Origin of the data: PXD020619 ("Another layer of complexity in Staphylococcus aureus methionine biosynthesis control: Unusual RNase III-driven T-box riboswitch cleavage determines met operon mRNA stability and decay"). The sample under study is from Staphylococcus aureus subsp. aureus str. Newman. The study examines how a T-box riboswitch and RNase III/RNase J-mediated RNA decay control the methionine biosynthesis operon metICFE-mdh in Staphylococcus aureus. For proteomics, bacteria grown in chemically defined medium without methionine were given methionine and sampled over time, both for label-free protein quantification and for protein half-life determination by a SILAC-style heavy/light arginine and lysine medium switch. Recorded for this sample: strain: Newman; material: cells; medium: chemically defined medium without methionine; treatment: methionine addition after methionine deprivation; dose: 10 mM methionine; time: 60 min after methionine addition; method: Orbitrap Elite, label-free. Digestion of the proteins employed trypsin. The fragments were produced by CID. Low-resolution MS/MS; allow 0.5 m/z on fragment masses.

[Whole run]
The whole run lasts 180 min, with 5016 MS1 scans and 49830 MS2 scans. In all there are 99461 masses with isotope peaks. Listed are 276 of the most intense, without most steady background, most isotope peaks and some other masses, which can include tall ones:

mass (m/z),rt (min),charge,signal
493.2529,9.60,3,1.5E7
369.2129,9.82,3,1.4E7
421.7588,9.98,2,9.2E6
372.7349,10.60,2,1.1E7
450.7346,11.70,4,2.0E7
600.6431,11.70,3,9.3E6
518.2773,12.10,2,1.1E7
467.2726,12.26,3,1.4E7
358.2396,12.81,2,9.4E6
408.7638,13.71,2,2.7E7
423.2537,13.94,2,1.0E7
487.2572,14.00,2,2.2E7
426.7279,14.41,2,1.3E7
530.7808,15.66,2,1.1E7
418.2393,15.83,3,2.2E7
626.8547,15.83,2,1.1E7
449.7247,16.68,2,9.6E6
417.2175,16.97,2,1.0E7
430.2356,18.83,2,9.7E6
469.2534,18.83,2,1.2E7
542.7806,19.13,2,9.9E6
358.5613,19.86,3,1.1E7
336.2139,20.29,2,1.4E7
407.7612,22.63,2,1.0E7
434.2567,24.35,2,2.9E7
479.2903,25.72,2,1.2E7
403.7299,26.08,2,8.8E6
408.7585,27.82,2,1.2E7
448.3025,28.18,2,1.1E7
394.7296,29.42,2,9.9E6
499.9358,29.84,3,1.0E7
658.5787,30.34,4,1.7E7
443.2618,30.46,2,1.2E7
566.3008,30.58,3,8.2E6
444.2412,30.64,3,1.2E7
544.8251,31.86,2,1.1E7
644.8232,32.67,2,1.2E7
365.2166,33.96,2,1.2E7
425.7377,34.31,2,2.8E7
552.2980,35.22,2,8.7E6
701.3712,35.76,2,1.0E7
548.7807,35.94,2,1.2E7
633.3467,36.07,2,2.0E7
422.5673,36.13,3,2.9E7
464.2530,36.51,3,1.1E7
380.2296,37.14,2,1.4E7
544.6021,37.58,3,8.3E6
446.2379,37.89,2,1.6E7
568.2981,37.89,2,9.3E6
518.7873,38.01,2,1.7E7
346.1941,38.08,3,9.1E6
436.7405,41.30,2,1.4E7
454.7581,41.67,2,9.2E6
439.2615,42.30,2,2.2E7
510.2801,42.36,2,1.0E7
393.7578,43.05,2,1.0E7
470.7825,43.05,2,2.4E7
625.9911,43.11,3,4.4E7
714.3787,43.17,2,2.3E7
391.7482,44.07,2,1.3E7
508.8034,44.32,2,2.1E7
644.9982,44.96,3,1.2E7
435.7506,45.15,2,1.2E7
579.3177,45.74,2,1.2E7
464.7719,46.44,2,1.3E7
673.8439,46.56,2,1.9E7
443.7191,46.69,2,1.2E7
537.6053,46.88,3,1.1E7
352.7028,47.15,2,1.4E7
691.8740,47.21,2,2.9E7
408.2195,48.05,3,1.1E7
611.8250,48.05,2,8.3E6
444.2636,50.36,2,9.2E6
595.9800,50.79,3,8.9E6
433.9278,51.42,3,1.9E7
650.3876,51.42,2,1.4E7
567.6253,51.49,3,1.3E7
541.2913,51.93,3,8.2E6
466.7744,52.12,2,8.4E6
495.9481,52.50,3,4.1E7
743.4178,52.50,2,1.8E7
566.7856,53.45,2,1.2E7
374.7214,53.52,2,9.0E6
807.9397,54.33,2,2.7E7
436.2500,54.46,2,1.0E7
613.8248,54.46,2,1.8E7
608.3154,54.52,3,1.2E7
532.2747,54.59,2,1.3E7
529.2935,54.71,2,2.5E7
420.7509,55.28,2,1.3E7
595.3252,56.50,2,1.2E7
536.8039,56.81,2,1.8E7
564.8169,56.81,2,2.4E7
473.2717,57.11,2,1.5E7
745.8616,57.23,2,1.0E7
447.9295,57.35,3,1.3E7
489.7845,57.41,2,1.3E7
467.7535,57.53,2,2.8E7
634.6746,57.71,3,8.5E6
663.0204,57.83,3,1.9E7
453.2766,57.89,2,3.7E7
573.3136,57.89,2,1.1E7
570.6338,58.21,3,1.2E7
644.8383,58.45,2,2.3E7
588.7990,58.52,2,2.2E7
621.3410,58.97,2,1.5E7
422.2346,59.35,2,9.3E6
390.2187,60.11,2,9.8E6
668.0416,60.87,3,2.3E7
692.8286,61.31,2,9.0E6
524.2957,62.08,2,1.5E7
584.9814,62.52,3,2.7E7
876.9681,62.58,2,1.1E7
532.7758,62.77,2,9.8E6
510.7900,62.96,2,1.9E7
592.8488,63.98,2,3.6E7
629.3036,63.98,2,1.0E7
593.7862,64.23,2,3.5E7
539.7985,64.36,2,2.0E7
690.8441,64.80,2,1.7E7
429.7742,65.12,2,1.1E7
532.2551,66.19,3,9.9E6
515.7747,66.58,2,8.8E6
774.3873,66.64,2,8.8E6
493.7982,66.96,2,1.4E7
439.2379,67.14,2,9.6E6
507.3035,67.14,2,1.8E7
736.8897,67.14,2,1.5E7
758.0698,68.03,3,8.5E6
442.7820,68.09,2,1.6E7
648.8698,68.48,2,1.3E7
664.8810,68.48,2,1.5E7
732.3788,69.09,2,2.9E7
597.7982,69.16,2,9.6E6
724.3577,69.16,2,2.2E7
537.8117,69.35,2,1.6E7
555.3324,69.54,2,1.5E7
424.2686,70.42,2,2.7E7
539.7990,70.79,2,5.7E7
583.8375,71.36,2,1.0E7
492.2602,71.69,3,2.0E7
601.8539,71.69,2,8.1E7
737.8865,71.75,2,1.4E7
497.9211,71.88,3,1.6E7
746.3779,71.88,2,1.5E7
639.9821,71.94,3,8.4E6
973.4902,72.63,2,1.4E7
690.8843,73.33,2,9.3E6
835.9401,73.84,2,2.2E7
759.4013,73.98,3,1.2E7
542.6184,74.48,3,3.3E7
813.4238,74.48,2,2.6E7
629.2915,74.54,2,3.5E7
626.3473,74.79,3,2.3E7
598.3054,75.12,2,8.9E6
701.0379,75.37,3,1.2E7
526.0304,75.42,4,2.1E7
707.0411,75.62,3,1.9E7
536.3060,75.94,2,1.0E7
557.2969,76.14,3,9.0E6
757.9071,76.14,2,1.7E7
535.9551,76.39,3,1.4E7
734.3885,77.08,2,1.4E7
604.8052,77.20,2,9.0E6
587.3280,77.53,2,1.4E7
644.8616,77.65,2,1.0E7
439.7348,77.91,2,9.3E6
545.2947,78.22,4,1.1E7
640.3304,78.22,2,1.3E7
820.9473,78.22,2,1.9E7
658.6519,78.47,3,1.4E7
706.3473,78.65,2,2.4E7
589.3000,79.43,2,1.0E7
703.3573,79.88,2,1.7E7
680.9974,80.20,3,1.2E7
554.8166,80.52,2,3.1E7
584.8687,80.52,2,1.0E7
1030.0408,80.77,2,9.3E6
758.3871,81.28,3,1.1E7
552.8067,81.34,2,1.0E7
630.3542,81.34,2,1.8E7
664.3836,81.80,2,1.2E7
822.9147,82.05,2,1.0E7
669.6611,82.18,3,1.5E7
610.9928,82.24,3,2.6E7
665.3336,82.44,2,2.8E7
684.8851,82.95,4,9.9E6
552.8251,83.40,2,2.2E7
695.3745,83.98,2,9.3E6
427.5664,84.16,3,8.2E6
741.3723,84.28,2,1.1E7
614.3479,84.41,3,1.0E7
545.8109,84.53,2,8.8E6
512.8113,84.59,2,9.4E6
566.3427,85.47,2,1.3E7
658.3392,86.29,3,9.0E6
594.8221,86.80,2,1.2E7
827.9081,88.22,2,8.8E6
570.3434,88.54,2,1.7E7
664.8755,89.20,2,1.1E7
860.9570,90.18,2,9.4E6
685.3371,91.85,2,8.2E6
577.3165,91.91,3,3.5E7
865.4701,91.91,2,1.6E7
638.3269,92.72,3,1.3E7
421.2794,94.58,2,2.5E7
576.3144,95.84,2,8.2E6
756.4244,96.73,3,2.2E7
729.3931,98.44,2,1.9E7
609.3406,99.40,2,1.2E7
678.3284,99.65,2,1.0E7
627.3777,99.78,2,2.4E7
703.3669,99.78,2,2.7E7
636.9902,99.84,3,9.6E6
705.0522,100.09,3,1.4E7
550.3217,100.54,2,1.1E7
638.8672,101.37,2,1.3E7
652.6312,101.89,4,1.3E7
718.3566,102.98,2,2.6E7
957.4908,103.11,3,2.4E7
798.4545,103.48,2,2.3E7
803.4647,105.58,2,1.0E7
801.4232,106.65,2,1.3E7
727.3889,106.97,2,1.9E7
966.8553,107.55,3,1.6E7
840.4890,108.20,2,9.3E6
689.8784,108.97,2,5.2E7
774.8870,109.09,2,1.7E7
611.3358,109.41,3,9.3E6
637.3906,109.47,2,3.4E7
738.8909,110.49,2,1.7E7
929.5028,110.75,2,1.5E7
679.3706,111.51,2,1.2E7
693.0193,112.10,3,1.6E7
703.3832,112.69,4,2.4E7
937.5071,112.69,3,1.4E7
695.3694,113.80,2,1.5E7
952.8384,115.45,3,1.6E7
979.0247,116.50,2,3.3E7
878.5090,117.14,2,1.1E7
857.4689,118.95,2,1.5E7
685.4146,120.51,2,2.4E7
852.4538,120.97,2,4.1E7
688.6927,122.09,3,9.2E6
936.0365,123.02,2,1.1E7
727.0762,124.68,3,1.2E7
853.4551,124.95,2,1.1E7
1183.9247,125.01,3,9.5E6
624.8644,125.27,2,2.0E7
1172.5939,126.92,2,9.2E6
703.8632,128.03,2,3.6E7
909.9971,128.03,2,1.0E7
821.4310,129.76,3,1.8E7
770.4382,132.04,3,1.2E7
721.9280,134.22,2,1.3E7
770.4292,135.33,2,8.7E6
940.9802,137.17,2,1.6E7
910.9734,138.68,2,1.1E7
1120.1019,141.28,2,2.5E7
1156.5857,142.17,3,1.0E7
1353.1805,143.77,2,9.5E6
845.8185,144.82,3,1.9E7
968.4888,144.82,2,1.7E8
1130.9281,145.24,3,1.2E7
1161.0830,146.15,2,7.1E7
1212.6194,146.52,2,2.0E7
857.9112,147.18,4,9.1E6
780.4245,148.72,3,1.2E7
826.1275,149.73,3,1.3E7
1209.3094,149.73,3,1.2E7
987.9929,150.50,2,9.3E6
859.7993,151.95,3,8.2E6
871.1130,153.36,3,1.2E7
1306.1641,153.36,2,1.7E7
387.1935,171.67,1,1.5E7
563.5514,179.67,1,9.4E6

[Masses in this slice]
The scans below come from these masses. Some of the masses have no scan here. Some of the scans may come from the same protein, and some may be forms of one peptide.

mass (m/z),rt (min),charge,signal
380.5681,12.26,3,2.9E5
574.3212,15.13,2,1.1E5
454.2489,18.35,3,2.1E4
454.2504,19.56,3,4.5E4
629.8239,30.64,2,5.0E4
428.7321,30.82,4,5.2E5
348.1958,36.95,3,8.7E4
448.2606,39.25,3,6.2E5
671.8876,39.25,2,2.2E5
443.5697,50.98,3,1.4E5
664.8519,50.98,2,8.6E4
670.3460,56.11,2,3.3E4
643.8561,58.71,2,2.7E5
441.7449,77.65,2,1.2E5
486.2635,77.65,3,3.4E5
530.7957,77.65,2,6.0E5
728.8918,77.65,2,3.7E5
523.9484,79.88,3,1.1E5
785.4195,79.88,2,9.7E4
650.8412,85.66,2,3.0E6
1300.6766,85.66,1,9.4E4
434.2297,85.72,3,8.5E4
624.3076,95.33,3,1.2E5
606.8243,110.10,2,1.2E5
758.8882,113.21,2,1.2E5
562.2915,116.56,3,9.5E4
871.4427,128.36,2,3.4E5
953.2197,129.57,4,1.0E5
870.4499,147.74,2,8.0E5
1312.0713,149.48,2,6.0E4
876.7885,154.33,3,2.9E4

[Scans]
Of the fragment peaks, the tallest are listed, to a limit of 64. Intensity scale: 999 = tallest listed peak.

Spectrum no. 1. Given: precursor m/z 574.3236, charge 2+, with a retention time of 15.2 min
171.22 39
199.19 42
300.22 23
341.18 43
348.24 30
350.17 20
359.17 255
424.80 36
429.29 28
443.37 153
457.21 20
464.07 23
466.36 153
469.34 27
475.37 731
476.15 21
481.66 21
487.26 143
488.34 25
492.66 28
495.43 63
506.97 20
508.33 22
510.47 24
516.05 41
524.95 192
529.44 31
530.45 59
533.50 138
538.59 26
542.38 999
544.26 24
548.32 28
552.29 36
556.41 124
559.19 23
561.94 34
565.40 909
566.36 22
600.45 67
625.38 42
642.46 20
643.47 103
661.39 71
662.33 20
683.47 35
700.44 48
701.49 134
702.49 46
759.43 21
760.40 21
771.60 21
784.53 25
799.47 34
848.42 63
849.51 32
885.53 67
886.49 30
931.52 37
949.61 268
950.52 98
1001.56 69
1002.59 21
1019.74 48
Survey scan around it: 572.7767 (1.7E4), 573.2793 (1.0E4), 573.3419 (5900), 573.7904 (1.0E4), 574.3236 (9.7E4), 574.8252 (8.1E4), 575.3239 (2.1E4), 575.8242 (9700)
Best hit: VVTM[Oxidation]TIKPDK
Reliability: very high
Source protein: Polyribonucleotide nucleotidyltransferase (pnp, A6QGH3)
Labelled peaks: 565.40: prec-H2O(2+), 475.37: y8(2+), 949.61: y8, 359.17: y3, 524.95: y9(2+), 466.36: y8-H2O(2+), 487.26: y4, 701.49: y6, 643.47: b6-H2O, 950.52: y8+i, 661.39: b6, 1001.56: b9, 600.45: y5, 848.42: y7, 702.49: y6+i, 341.18: y3-H2O, 199.19: b2, 171.22: a2, 931.52: y8-H2O, 424.80: y7(2+), 683.47: y6-H2O, 849.51: y7+i, 429.29: b4-H2O, 548.32: b5, 469.34: y4-H2O, 488.34: y4+i, 300.22: b3, 1002.59: b9+i, 662.33: b6+i

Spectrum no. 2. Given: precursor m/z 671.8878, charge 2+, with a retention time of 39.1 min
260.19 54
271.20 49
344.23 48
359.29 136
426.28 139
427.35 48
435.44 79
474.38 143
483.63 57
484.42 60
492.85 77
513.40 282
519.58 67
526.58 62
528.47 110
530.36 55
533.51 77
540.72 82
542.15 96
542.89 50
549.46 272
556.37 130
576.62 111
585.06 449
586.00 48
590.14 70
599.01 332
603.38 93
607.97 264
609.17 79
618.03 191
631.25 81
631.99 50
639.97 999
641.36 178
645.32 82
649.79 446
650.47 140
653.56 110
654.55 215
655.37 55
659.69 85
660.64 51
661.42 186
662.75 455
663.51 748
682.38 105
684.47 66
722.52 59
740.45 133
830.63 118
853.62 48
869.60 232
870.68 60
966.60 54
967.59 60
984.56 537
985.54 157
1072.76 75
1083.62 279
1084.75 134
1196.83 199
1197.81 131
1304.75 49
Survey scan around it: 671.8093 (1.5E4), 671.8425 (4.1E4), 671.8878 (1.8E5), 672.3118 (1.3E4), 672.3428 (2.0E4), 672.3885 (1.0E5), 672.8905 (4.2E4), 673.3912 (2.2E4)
Best hit: NRIEKVEDVLK
Reliability: very high
Source protein: Polyribonucleotide nucleotidyltransferase (pnp, A6QGH3)
Labelled peaks: 984.56: b8, 662.75: prec-H2O(2+), 599.01: b10(2+), 513.40: b4, 1083.62: b9, 869.60: b7, 1196.83: b10, 641.36: b5, 985.54: b8+i, 474.38: y4, 359.29: y3, 1084.75: b9+i, 740.45: b6, 1197.81: b10+i, 830.63: y7, 603.38: y5, 492.85: b8(2+), 1072.76: y9, 684.47: y6-H2O, 967.59: b8-NH3, 870.68: b7+i, 722.52: b6-H2O, 966.60: b8-H2O, 260.19: y2, 271.20: b2

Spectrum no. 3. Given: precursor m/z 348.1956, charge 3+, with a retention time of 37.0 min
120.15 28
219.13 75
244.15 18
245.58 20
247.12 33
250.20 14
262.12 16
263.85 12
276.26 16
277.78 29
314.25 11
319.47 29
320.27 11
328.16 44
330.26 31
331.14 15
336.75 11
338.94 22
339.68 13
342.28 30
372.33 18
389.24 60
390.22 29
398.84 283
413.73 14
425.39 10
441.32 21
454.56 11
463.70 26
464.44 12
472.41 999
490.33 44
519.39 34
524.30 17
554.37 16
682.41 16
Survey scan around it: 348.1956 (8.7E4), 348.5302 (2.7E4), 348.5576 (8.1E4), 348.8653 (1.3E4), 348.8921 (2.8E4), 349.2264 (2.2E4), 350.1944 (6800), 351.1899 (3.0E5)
Best hit: VFNYFKPK
Reliability: very high
Source protein: Uncharacterized protein (NWMN_2386, A0A0H3KIS6)
Labelled peaks: 472.41: y7(2+), 398.84: y6(2+), 219.13: a2, 519.39: y4, 247.12: b2, 120.15: imm. F, 524.30: b4, 682.41: y5

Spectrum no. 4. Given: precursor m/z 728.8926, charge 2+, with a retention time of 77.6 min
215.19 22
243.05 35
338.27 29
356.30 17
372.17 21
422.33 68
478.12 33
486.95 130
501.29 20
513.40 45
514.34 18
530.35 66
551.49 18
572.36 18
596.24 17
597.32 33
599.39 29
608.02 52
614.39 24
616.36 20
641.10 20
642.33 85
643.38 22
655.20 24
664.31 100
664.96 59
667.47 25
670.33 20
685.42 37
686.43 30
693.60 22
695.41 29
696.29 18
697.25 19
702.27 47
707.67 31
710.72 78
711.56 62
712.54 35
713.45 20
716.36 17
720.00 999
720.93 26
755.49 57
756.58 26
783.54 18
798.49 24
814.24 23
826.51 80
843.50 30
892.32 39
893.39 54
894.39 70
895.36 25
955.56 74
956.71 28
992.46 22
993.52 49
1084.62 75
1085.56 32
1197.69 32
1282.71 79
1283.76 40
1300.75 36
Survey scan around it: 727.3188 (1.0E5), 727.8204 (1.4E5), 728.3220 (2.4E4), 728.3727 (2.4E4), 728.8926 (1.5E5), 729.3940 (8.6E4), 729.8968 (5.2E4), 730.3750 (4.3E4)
Best hit: EIIEEALEQARR
Reliability: very high
Source protein: Polyribonucleotide nucleotidyltransferase (pnp, A6QGH3)
Labelled peaks: 720.00: prec-H2O(2+), 486.95: y8(2+), 664.31: y11(2+), 642.33: y5-NH3, 826.51: y7-NH3, 1282.71: b11, 1084.62: y9-NH3, 955.56: y8-NH3, 422.33: y7(2+), 530.35: y4, 755.49: y6-NH3, 608.02: y10(2+), 513.40: y4-NH3, 1283.76: b11+i, 685.42: b6, 243.05: b2, 1085.56: y9-NH3+i, 1197.69: y10-NH3, 843.50: y7, 338.27: b3-H2O, 956.71: y8-NH3+i, 756.58: y6-NH3+i, 667.47: b6-H2O, 798.49: b7, 614.39: b5, 215.19: a2, 643.38: y5-NH3+i, 514.34: y4-NH3+i, 356.30: b3

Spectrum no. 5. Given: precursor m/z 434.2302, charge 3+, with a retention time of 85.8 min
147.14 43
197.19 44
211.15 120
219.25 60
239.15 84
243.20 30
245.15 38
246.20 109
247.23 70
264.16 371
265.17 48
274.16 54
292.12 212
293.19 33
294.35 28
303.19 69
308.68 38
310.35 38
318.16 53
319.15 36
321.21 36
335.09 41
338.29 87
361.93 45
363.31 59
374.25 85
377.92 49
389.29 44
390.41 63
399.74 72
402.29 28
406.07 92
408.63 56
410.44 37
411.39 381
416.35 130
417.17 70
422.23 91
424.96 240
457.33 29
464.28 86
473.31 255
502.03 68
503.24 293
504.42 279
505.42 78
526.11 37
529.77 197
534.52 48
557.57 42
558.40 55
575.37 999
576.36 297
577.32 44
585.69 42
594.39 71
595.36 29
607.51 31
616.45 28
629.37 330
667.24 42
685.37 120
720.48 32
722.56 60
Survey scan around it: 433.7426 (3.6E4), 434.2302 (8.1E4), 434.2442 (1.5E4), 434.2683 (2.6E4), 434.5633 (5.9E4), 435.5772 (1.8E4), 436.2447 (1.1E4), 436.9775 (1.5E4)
Against scan 4, this peptide measures about 156.10 Da lighter. Recurring here: scan 4's b2 and b6. Shifted by that mass, divided by the ion's charge: scan 4's y4 to 374.25 (y3 here), y10(2+) to 529.77 (y9(2+) here).
Best hit: EIIEEALEQAR
Reliability: very high
Source protein: Polyribonucleotide nucleotidyltransferase (pnp, A6QGH3)
Labelled peaks: 503.24: y4, 473.31: y8(2+), 529.77: y9(2+), 685.37: b6, 246.20: y2, 338.29: b3-H2O, 464.28: b8(2+) or y8-H2O(2+), 374.25: y3, 243.20: b2, 616.45: y5

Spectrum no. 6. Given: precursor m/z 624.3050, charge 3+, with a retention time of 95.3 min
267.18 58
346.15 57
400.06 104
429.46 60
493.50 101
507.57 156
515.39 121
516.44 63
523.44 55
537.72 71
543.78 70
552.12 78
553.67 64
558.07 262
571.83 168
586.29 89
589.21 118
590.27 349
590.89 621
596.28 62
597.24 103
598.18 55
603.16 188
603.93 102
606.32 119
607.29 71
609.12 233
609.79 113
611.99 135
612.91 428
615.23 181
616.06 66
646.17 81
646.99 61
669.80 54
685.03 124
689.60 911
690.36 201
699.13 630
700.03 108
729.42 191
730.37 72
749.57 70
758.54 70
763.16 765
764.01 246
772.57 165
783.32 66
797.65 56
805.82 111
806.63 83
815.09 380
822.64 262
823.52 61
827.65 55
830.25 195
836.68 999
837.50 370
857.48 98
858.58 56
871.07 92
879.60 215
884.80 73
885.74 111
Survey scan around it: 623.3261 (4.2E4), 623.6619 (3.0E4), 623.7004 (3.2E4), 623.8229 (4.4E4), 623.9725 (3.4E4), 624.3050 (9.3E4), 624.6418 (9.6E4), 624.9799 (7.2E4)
Best hit: LEIM[Oxidation]NHM[Oxidation]LQTIDQPR
Reliability: high
Source protein: Polyribonucleotide nucleotidyltransferase (pnp, A6QGH3)
Labelled peaks: 815.09: y13(2+), 879.60: y14(2+), 729.42: y6, 571.83: b9(2+), 685.03: y11(2+), 515.39: y4, 400.06: y3, 857.48: y7, 730.37: y6+i, 758.54: y12(2+), 429.46: y7(2+), 858.58: y7+i

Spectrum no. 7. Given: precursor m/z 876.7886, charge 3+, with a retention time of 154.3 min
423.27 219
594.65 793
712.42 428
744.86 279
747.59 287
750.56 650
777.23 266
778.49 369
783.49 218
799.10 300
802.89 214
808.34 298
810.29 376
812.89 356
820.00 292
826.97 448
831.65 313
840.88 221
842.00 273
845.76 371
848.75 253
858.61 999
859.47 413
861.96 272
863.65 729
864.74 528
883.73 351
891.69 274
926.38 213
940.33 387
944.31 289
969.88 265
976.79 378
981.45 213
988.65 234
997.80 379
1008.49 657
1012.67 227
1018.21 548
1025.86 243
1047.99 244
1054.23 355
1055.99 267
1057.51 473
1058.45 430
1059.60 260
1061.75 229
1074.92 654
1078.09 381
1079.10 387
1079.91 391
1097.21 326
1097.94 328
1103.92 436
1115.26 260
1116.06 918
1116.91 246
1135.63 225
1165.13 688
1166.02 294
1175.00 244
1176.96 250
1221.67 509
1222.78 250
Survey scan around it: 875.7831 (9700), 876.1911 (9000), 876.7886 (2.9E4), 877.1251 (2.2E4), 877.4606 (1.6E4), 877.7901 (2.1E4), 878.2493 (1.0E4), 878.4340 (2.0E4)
Best hit: M[Oxidation]PFDSLAVLITTEIAFPTEIFEK
Reliability: low
Source protein: Uncharacterized protein (ACR79_14030, A0A266CDI5), if the peptide is right
Labelled peaks: 863.65: y7, 1018.21: y18(2+), 1103.92: b10 or b20(2+), 810.29: b15(2+), 778.49: b7, 883.73: b16(2+), 820.00: y14(2+), 1061.75: y19(2+), 423.27: y3, 926.38: y16(2+)

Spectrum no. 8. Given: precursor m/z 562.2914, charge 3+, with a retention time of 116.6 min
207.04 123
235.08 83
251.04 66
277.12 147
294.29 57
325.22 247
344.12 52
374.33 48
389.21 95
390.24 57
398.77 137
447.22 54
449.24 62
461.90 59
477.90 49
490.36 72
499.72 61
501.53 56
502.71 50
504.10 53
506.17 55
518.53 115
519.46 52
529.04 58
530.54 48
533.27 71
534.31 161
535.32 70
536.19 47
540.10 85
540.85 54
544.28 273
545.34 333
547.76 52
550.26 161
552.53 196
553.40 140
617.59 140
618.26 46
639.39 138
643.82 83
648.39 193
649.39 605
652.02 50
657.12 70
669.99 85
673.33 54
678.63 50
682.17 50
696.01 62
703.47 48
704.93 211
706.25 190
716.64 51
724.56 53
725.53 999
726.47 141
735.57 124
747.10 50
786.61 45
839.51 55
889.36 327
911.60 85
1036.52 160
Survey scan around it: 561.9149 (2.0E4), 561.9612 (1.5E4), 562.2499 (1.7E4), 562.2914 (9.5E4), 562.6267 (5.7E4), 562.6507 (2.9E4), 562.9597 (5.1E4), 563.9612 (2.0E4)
Best hit: YIIPDTADFPYTIR
Reliability: very high
Source protein: Polyribonucleotide nucleotidyltransferase (pnp, A6QGH3)
Labelled peaks: 649.39: y5, 889.36: b8, 325.22: y5(2+), 704.93: y12(2+), 552.53: y4, 648.39: y11(2+), 534.31: y4-H2O, 1036.52: b9, 277.12: b2, 639.39: y11-H2O(2+), 398.77: y6(2+), 389.21: y3, 911.60: y7, 703.47: b6

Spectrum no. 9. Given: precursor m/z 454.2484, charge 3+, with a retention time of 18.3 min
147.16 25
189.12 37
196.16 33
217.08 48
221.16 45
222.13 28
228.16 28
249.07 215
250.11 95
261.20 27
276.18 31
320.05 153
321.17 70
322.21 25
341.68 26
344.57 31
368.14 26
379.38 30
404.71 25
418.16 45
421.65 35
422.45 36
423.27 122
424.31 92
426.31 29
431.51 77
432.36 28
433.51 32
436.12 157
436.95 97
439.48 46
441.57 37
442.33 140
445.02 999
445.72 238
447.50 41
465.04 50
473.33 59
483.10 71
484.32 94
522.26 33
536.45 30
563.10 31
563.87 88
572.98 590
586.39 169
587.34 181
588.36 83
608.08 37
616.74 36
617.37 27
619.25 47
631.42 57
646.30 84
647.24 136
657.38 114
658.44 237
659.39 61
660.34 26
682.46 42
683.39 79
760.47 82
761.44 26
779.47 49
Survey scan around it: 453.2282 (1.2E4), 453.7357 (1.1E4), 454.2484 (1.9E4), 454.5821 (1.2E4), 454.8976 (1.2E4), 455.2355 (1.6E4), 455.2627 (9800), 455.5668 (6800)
Best hit: SETDKVDITKPK
Reliability: high
Source protein: Chromosome partioning ParB family protein (NWMN_0353, A0A0H3K6W9)
Labelled peaks: 445.02: b8(2+), 572.98: y10(2+), 586.39: y5, 563.87: y10-H2O(2+), 473.33: y4, 217.08: b2, 189.12: a2, 147.16: y1

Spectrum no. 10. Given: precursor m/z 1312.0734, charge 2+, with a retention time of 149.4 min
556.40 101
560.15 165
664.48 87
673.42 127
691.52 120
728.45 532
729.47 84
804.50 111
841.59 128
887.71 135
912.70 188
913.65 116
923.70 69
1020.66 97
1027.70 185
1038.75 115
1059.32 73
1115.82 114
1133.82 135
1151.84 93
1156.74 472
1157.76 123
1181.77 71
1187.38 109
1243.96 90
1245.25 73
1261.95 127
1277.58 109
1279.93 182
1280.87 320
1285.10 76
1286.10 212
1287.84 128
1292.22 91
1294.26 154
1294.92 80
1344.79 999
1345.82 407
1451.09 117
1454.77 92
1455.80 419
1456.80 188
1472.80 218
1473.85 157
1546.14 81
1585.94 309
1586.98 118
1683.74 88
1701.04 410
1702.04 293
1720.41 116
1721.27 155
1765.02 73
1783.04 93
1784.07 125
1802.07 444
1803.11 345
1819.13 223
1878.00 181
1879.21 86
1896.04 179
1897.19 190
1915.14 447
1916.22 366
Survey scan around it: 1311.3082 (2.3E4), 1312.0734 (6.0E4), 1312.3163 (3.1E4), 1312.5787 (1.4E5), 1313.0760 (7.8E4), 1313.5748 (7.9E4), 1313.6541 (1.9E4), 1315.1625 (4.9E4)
Best hit: EDSYTILTDIQGMEDALGDM[Oxidation]DFK
Reliability: very high
Source protein: Polyribonucleotide nucleotidyltransferase (pnp, A6QGH3)
Labelled peaks: 1344.79: y12, 728.45: y6, 1156.74: y10, 1915.14: y17, 1802.07: y16, 1455.80: y13-NH3, 1701.04: y15, 1345.82: y12+i, 1916.22: y17+i, 1803.11: y16+i, 1585.94: y14, 1702.04: y15+i, 1472.80: y13, 1897.19: b17+i, 912.70: y8, 1456.80: y13-NH3+i, 1027.70: y9, 1279.93: b11, 1878.00: b17-H2O, 1896.04: b17, 1473.85: y13+i, 1133.82: b10-H2O, 841.59: y7, 1287.84: y11, 1261.95: b11-H2O, 1784.07: y16-H2O, 1157.76: y10+i, 691.52: b6-H2O, 1586.98: y14+i, 913.65: y8+i, 1038.75: b9, 804.50: b7-H2O, 556.40: y4, 1020.66: b9-H2O, 1151.84: b10, 1783.04: b16, 1454.77: y13-H2O, 729.47: y6+i, 1765.02: b16-H2O, 923.70: b8

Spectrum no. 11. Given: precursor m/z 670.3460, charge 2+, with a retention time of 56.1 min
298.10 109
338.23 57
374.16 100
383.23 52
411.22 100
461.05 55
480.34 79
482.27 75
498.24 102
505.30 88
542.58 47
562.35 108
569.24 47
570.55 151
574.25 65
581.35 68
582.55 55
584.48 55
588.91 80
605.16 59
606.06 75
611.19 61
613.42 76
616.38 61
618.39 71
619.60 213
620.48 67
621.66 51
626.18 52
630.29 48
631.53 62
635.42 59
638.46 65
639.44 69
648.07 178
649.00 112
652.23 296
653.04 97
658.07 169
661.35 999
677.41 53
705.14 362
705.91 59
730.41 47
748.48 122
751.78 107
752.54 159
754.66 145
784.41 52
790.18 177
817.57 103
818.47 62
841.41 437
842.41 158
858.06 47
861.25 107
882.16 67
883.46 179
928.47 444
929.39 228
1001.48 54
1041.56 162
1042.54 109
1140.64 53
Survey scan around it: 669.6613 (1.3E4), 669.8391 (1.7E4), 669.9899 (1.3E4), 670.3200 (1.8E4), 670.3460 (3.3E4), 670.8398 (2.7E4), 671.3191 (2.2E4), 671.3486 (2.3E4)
Best hit: EAYDLADKLSSK
Reliability: moderate
Source protein: Uncharacterized protein (NWMN_2386, A0A0H3KIS6), if the peptide is right
Labelled peaks: 661.35: prec-H2O(2+), 570.55: y10(2+), 748.48: y7, 562.35: y5, 606.06: y11(2+), 574.25: b5-H2O, 461.05: b4-H2O, 1001.48: b9-H2O, 677.41: y6, 730.41: y7-H2O

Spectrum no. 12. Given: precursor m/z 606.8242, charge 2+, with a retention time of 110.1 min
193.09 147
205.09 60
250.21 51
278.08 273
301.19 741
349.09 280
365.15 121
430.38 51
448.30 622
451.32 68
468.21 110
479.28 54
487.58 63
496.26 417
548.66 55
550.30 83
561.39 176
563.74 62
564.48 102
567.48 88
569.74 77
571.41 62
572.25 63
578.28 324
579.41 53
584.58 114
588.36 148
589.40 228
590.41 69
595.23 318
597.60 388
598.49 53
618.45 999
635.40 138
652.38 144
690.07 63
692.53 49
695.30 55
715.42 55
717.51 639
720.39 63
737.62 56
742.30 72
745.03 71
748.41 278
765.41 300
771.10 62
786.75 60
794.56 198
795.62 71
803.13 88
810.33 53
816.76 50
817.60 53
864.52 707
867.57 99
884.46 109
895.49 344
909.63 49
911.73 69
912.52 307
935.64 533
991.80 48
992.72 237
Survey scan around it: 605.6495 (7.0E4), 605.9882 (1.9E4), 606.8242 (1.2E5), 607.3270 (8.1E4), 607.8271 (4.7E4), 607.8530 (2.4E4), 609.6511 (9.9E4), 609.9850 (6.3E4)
Best hit: [Carbamidomethyl]-YGAFVGLFPGK
Reliability: moderate
Source protein: Polyribonucleotide nucleotidyltransferase (pnp, A6QGH3), if the peptide is right
Labelled peaks: 618.45: y6, 301.19: y3, 864.52: y8, 717.51: y7, 448.30: y4, 935.64: y9, 496.26: b4, 597.60: prec-H2O(2+), 595.23: b5, 912.52: b8, 765.41: b7, 349.09: b3, 278.08: b2, 992.72: y10, 561.39: y5, 193.09: a1, 652.38: b6, 468.21: a4 or y9(2+), 884.46: a8, 479.28: b4-NH3, 430.38: y4-H2O, 250.21: a2

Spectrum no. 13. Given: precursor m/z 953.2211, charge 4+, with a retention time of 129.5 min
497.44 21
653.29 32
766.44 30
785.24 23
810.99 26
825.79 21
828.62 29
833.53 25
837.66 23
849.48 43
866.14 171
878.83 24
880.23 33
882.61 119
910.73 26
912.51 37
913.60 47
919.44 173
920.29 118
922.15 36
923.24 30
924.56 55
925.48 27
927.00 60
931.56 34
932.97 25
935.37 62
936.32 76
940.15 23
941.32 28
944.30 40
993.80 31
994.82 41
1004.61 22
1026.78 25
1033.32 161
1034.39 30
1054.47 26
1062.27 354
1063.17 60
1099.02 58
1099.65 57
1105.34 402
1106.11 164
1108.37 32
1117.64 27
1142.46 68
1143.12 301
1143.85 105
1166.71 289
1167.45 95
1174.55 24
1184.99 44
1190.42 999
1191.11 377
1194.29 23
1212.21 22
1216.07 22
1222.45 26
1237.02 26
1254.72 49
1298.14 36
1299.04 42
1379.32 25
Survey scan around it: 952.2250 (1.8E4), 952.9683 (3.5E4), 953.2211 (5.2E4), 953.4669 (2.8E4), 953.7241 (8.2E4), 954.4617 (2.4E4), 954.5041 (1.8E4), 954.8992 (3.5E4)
Best hit: LQAALESDILC[Carbamidomethyl]PFHYFGVTDYVHQGIKEDDVTK picked at isotope +1
Reliability: high
Source protein: Uncharacterized protein (NWMN_2386, A0A0H3KIS6)
Labelled peaks: 1105.34: y28(3+), 1062.27: y27(3+), 919.44: y23(3+), 866.14: y22(3+), 1033.32: y26(3+), 1167.45: y20-H2O(2+) or y20-NH3(2+), 1298.14: y22(2+), 1054.47: b10, 1004.61: y9, 497.44: b5

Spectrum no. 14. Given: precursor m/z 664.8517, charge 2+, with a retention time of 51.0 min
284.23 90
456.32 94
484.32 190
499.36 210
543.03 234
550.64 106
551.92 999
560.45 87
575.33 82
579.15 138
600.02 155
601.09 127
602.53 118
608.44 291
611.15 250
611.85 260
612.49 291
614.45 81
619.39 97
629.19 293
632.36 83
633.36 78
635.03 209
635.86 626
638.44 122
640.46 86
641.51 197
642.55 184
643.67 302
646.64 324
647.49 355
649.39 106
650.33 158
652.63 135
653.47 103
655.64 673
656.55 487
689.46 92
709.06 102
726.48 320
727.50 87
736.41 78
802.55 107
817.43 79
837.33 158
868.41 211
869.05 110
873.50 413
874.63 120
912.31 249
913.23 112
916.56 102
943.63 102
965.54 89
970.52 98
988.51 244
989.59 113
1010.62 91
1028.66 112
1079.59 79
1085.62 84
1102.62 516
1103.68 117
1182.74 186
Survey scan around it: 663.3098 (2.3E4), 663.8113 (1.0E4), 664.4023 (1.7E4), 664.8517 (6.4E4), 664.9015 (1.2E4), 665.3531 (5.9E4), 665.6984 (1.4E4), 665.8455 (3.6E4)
Best hit: LLNDFNQSLHK
Reliability: very high
Source protein: Uncharacterized protein (NWMN_2386, A0A0H3KIS6)
Labelled peaks: 551.92: y9(2+), 655.64: prec-H2O(2+), 1102.62: y9, 873.50: y7, 726.48: y6, 612.49: y5, 608.44: y10(2+), 988.51: y8, 484.32: y4, 1182.74: b10, 874.63: y7+i, 1103.68: y9+i, 989.59: y8+i, 1028.66: b9-NH3, 970.52: y8-H2O, 456.32: b4, 689.46: a6, 284.23: y2, 727.50: y6+i, 575.33: a5, 817.43: a7

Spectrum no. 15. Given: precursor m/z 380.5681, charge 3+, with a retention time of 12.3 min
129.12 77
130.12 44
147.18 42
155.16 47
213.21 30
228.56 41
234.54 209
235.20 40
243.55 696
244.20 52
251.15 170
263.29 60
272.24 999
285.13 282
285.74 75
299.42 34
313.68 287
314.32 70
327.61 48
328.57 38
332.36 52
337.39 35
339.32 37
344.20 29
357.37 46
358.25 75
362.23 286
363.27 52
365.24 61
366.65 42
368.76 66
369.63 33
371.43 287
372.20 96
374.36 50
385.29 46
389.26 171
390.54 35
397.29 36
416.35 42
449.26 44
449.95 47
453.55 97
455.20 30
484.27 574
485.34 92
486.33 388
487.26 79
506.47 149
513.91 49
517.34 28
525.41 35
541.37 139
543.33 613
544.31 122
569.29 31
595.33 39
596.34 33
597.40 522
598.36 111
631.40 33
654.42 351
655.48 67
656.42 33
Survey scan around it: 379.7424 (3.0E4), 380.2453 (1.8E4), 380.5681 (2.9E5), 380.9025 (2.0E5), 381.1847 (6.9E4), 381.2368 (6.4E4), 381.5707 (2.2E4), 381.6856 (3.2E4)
Best hit: IRDVIGPGGKK
Reliability: very high
Source protein: Polyribonucleotide nucleotidyltransferase (pnp, A6QGH3)
Labelled peaks: 272.24: y6(2+), 243.55: y5(2+), 543.33: y6, 484.27: b4, 597.40: b5, 486.33: y5, 654.42: b6, 389.26: y4, 544.31: y6+i, 598.36: b5+i, 485.34: b4+i, 487.26: y5+i, 655.48: b6+i, 385.29: b3, 147.18: y1

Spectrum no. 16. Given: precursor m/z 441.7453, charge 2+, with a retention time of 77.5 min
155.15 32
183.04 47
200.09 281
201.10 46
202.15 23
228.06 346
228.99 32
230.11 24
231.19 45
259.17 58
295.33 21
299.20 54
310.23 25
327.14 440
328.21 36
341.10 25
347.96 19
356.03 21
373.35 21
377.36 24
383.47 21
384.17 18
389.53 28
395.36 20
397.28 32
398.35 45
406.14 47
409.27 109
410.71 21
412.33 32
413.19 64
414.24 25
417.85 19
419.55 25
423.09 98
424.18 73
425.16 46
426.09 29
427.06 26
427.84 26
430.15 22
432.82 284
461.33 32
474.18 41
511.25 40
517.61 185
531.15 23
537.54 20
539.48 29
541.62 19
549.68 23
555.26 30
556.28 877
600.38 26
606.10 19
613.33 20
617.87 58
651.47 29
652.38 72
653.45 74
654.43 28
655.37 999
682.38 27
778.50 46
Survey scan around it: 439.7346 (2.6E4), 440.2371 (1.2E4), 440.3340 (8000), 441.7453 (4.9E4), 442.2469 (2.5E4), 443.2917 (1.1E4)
Best hit: NLVFFSR
Reliability: moderate
Source protein: Uncharacterized protein (NWMN_2386, A0A0H3KIS6), if the peptide is right
Labelled peaks: 655.37: y5, 556.28: y4, 327.14: b3, 228.06: b2, 432.82: prec-H2O(2+), 200.09: a2, 409.27: y3, 299.20: a3, 474.18: b4, 310.23: b3-NH3

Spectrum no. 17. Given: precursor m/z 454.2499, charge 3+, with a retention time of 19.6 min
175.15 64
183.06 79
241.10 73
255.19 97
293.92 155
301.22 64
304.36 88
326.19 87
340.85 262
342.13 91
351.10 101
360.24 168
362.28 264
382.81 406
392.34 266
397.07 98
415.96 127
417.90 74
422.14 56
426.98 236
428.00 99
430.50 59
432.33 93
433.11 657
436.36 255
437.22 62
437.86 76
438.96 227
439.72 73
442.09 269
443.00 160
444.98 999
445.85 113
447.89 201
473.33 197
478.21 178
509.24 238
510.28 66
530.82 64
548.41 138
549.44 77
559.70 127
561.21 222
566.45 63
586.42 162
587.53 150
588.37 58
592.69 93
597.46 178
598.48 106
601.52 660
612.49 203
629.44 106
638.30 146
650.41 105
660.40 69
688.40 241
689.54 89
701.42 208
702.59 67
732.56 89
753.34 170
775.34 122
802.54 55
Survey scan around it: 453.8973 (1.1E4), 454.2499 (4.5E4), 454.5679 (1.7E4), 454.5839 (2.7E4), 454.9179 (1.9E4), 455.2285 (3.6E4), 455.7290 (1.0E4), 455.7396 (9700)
The same precursor as scan 9. Recurring here: scan 9's b8(2+), y4 and y5.
Best hit: SETDKVDITKPK
Reliability: high
Source protein: Chromosome partioning ParB family protein (NWMN_0353, A0A0H3K6W9)
Labelled peaks: 444.98: b8(2+), 433.11: b4, 561.21: b5, 701.42: y6, 473.33: y4, 586.42: y5, 775.34: b7, 660.40: b6, 702.59: y6+i

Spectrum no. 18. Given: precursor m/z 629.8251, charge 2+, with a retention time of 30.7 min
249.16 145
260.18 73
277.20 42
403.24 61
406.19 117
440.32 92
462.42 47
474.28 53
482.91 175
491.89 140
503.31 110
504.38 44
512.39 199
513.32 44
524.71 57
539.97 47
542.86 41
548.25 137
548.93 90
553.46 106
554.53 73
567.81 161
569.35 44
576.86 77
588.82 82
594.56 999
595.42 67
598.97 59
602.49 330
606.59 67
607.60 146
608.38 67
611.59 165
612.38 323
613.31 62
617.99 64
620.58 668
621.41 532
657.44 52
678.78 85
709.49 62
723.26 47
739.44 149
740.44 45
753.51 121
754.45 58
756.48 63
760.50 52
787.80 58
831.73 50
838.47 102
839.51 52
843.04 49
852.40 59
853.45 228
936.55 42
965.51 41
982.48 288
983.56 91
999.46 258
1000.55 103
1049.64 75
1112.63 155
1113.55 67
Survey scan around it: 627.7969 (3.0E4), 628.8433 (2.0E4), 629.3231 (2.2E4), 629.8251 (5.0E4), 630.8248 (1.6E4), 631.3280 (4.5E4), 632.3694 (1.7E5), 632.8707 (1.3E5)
Best hit: YLENHVNELK
Reliability: very high
Source protein: Chromosome partioning ParB family protein (NWMN_0353, A0A0H3K6W9)
Labelled peaks: 620.58: prec-H2O(2+), 602.49: y5, 982.48: y8, 999.46: b8, 853.45: y7, 482.91: y8-H2O(2+), 1112.63: b9, 739.44: y6, 249.16: a2, 491.89: y8(2+), 406.19: b3, 503.31: y4, 1000.55: b8+i, 983.56: y8+i, 260.18: y2, 1113.55: b9+i, 756.48: b6, 852.40: b7-H2O, 657.44: b5, 740.44: y6+i, 504.38: y4+i, 277.20: b2, 965.51: y8-NH3

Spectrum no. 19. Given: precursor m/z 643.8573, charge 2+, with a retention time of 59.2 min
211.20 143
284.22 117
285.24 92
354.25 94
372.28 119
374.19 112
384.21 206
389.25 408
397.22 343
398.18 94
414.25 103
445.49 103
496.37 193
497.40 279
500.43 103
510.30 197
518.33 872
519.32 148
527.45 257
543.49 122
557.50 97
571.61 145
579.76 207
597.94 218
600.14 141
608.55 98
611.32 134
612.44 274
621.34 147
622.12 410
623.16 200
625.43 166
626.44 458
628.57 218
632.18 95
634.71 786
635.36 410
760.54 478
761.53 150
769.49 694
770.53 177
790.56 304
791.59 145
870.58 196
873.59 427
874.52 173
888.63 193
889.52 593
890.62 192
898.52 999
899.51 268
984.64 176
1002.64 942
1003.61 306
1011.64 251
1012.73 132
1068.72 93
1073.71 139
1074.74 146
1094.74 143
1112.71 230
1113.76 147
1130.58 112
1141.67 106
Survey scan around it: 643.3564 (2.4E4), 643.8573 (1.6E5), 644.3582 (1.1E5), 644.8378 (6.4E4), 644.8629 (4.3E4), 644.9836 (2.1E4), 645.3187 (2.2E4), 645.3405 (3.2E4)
Best hit: [Carbamidomethyl]-AREIIEEITR
Reliability: moderate
Source protein: Polyribonucleotide nucleotidyltransferase (pnp, A6QGH3), if the peptide is right
Labelled peaks: 898.52: b7, 1002.64: y8, 518.33: y4, 634.71: prec-H2O(2+), 769.49: b6, 760.54: y6, 873.59: y7, 389.25: y3, 397.22: b3-NH3, 1003.61: y8+i, 612.44: a5, 899.51: b7+i, 527.45: b4, 1011.64: b8, 1112.71: b9, 510.30: b4-NH3, 870.58: a7, 770.53: b6+i, 984.64: y8-H2O, 874.52: y7+i, 761.53: y6+i, 519.32: y4+i, 1113.76: b9+i, 1094.74: b9-H2O, 1012.73: b8+i, 1141.67: y9-NH3, 414.25: b3, 398.18: b3-NH3+i, 285.24: b2

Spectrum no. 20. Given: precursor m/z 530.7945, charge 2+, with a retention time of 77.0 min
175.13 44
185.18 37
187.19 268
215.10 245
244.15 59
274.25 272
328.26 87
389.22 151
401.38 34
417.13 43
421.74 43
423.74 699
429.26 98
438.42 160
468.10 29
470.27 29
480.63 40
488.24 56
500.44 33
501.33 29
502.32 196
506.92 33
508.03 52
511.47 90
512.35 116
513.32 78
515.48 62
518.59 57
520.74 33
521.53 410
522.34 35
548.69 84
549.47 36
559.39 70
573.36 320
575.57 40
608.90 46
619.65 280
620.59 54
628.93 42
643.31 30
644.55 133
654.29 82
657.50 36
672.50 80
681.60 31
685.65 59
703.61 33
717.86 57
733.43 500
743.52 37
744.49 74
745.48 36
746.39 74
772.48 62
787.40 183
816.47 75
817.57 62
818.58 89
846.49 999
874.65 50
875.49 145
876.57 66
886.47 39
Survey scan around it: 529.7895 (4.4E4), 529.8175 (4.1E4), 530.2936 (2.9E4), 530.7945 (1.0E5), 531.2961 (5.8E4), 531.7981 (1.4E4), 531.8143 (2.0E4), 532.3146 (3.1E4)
Best hit: TILC[Carbamidomethyl]ALDVR
Reliability: very high
Source protein: Uncharacterized protein (NWMN_2386, A0A0H3KIS6)
Labelled peaks: 846.49: y7, 423.74: y7(2+), 733.43: y6, 521.53: prec-H2O(2+), 573.36: y5, 274.25: y2, 187.19: a2, 215.10: b2, 502.32: y4, 787.40: b7, 389.22: y3, 328.26: b3, 654.29: b6-H2O, 672.50: b6, 559.39: b5, 488.24: b4, 175.13: y1, 886.47: b8, 470.27: b4-H2O

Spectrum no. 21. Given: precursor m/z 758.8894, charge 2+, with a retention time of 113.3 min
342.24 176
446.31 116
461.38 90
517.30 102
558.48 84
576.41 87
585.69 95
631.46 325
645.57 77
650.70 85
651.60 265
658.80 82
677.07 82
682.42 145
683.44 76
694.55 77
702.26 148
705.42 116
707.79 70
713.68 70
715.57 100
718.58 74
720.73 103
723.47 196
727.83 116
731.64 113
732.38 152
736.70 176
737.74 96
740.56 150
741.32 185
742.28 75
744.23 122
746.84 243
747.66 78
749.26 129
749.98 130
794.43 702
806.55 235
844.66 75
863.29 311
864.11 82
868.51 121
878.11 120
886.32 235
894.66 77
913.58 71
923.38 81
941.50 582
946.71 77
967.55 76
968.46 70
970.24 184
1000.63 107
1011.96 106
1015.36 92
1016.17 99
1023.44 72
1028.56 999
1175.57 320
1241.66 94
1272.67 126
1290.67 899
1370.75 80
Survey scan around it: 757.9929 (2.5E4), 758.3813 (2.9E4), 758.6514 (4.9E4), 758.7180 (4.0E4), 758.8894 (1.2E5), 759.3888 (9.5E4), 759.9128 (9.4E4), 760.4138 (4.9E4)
Best hit: ILDFSFYNAGIEK
Reliability: very high
Source protein: Uncharacterized protein (NWMN_2386, A0A0H3KIS6)
Labelled peaks: 1028.56: y9, 1290.67: y11, 794.43: y7, 941.50: y8, 631.46: y6, 1175.57: y10, 886.32: b7, 723.47: b6, 342.24: b3, 749.98: prec-H2O(2+), 1272.67: y11-H2O, 868.51: b7-H2O, 446.31: y4, 705.42: b6-H2O, 1000.63: b8, 517.30: y5, 1241.66: b11, 461.38: a4, 576.41: b5, 1370.75: b12

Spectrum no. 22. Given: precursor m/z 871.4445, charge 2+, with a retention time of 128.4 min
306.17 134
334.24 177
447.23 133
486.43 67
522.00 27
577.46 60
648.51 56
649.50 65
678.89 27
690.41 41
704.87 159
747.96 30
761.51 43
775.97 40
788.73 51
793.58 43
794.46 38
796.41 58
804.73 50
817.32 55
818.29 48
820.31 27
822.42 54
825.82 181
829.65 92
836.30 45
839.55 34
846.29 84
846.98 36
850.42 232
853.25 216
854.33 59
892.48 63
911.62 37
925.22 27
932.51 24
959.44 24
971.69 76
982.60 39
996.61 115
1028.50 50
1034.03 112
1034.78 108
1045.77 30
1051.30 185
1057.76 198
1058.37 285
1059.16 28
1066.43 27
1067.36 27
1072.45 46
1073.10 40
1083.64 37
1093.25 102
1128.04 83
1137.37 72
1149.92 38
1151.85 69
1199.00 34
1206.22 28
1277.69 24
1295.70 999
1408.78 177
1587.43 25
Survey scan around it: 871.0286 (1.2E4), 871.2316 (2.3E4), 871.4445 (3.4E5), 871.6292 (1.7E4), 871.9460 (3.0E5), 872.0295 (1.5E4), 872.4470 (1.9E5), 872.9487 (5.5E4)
Against scan 8, the neutral mass is about 57.02 Da heavier. Recurring here: scan 8's y5, y7, y11(2+) and y12(2+). Moved by the same mass: that scan's b2 to 334.24.
Best hit: [Carbamidomethyl]-YIIPDTADFPYTIR
Reliability: high
Source protein: Polyribonucleotide nucleotidyltransferase (pnp, A6QGH3)
Labelled peaks: 1295.70: y11, 334.24: b2, 1408.78: y12, 704.87: y12(2+), 306.17: a2, 447.23: b3, 649.50: y5, 796.41: y6, 648.51: y11(2+), 761.51: y13(2+), 982.60: y8, 911.62: y7, 1083.64: y9, 1277.69: y11-H2O

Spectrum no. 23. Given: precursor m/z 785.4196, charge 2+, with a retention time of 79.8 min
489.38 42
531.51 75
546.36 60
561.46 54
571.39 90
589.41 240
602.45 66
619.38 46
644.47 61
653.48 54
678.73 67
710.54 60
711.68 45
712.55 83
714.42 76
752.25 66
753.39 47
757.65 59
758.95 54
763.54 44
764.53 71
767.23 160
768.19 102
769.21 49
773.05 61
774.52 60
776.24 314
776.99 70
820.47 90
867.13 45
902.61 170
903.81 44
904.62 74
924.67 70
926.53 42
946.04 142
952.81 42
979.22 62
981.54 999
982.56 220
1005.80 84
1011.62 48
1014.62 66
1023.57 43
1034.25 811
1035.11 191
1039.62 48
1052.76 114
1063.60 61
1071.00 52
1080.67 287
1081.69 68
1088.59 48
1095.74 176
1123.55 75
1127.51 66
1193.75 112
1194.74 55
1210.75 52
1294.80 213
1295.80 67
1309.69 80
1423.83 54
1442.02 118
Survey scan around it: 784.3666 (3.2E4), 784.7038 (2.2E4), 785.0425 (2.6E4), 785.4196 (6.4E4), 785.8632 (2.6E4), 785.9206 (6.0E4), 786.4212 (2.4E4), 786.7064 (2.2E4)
Best hit: KFTIVPSWETYAK
Reliability: very high
Source protein: Ribosomal protein L11 methyltransferase (prmA, A6QHC1)
Labelled peaks: 981.54: y8, 776.24: prec-H2O(2+), 1080.67: y9, 589.41: b5, 982.56: y8+i, 1294.80: y11, 1442.02: y12, 1193.75: y10, 571.39: b5-H2O, 712.55: b12(2+) or y12-H2O(2+), 1081.69: y9+i, 1295.80: y11+i, 1063.60: y9-NH3, 1194.74: y10+i, 561.46: a5, 1088.59: b9

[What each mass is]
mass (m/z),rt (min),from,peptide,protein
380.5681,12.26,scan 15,IRDVIGPGGKK,pnp
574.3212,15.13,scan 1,VVTM[Oxidation]TIKPDK,pnp
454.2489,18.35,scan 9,SETDKVDITKPK,Chromosome partioning ParB family protein (A0A0H3K6W9)
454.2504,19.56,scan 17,SETDKVDITKPK,Chromosome partioning ParB family protein (A0A0H3K6W9)
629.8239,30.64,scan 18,YLENHVNELK,Chromosome partioning ParB family protein (A0A0H3K6W9)
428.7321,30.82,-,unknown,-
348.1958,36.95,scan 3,VFNYFKPK,Uncharacterized protein (A0A0H3KIS6)
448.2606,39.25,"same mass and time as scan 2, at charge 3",NRIEKVEDVLK,pnp
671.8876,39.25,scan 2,NRIEKVEDVLK,pnp
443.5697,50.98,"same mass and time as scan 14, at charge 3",LLNDFNQSLHK,Uncharacterized protein (A0A0H3KIS6)
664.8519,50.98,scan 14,LLNDFNQSLHK,Uncharacterized protein (A0A0H3KIS6)
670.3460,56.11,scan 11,EAYDLADKLSSK (uncertain),"Uncharacterized protein (A0A0H3KIS6), if the peptide is right"
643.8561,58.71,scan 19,[Carbamidomethyl]-AREIIEEITR (uncertain),"pnp, if the peptide is right"
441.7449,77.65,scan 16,NLVFFSR (uncertain),"Uncharacterized protein (A0A0H3KIS6), if the peptide is right"
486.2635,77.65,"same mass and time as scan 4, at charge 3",EIIEEALEQARR,pnp
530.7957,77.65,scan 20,TILC[Carbamidomethyl]ALDVR,Uncharacterized protein (A0A0H3KIS6)
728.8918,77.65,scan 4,EIIEEALEQARR,pnp
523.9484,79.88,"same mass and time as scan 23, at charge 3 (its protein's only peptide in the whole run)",KFTIVPSWETYAK,prmA (rests on one peptide)
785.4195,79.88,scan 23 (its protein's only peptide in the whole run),KFTIVPSWETYAK,prmA (rests on one peptide)
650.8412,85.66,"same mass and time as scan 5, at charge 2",EIIEEALEQAR,pnp
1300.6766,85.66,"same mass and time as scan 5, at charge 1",EIIEEALEQAR,pnp
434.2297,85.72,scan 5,EIIEEALEQAR,pnp
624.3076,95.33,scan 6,LEIM[Oxidation]NHM[Oxidation]LQTIDQPR,pnp
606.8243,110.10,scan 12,[Carbamidomethyl]-YGAFVGLFPGK (uncertain),"pnp, if the peptide is right"
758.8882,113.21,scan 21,ILDFSFYNAGIEK,Uncharacterized protein (A0A0H3KIS6)
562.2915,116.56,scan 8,YIIPDTADFPYTIR,pnp
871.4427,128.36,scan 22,[Carbamidomethyl]-YIIPDTADFPYTIR,pnp
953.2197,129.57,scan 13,LQAALESDILC[Carbamidomethyl]PFHYFGVTDYVHQGIKEDDVTK picked at isotope +1,Uncharacterized protein (A0A0H3KIS6)
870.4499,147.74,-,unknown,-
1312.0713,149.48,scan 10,EDSYTILTDIQGMEDALGDM[Oxidation]DFK,pnp
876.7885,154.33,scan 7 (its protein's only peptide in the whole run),M[Oxidation]PFDSLAVLITTEIAFPTEIFEK (only a guess),"Uncharacterized protein (A0A266CDI5), if the peptide is right (rests on one peptide)"

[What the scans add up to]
- Scans 1, 2, 4, 5, 6, 8, 10, 15 and 22: 8 peptides of Polyribonucleotide nucleotidyltransferase (pnp, A6QGH3). These scans cover residues 417-430, 476-498, 521-532, 535-549, 559-579 and 661-671 of its 698 residues. Scans 12 and 19 may belong here too.
- Scans 3, 13, 14, 20 and 21: 5 peptides of Uncharacterized protein (NWMN_2386, A0A0H3KIS6). These scans cover residues 4-14, 256-264, 355-362, 393-425 and 737-749 of its 953 residues. Scans 11 and 16 may belong here too.
- Scans 9, 17 and 18: 2 peptides of Chromosome partioning ParB family protein (NWMN_0353, A0A0H3K6W9). These scans cover residues 204-213 and 219-230 of its 281 residues.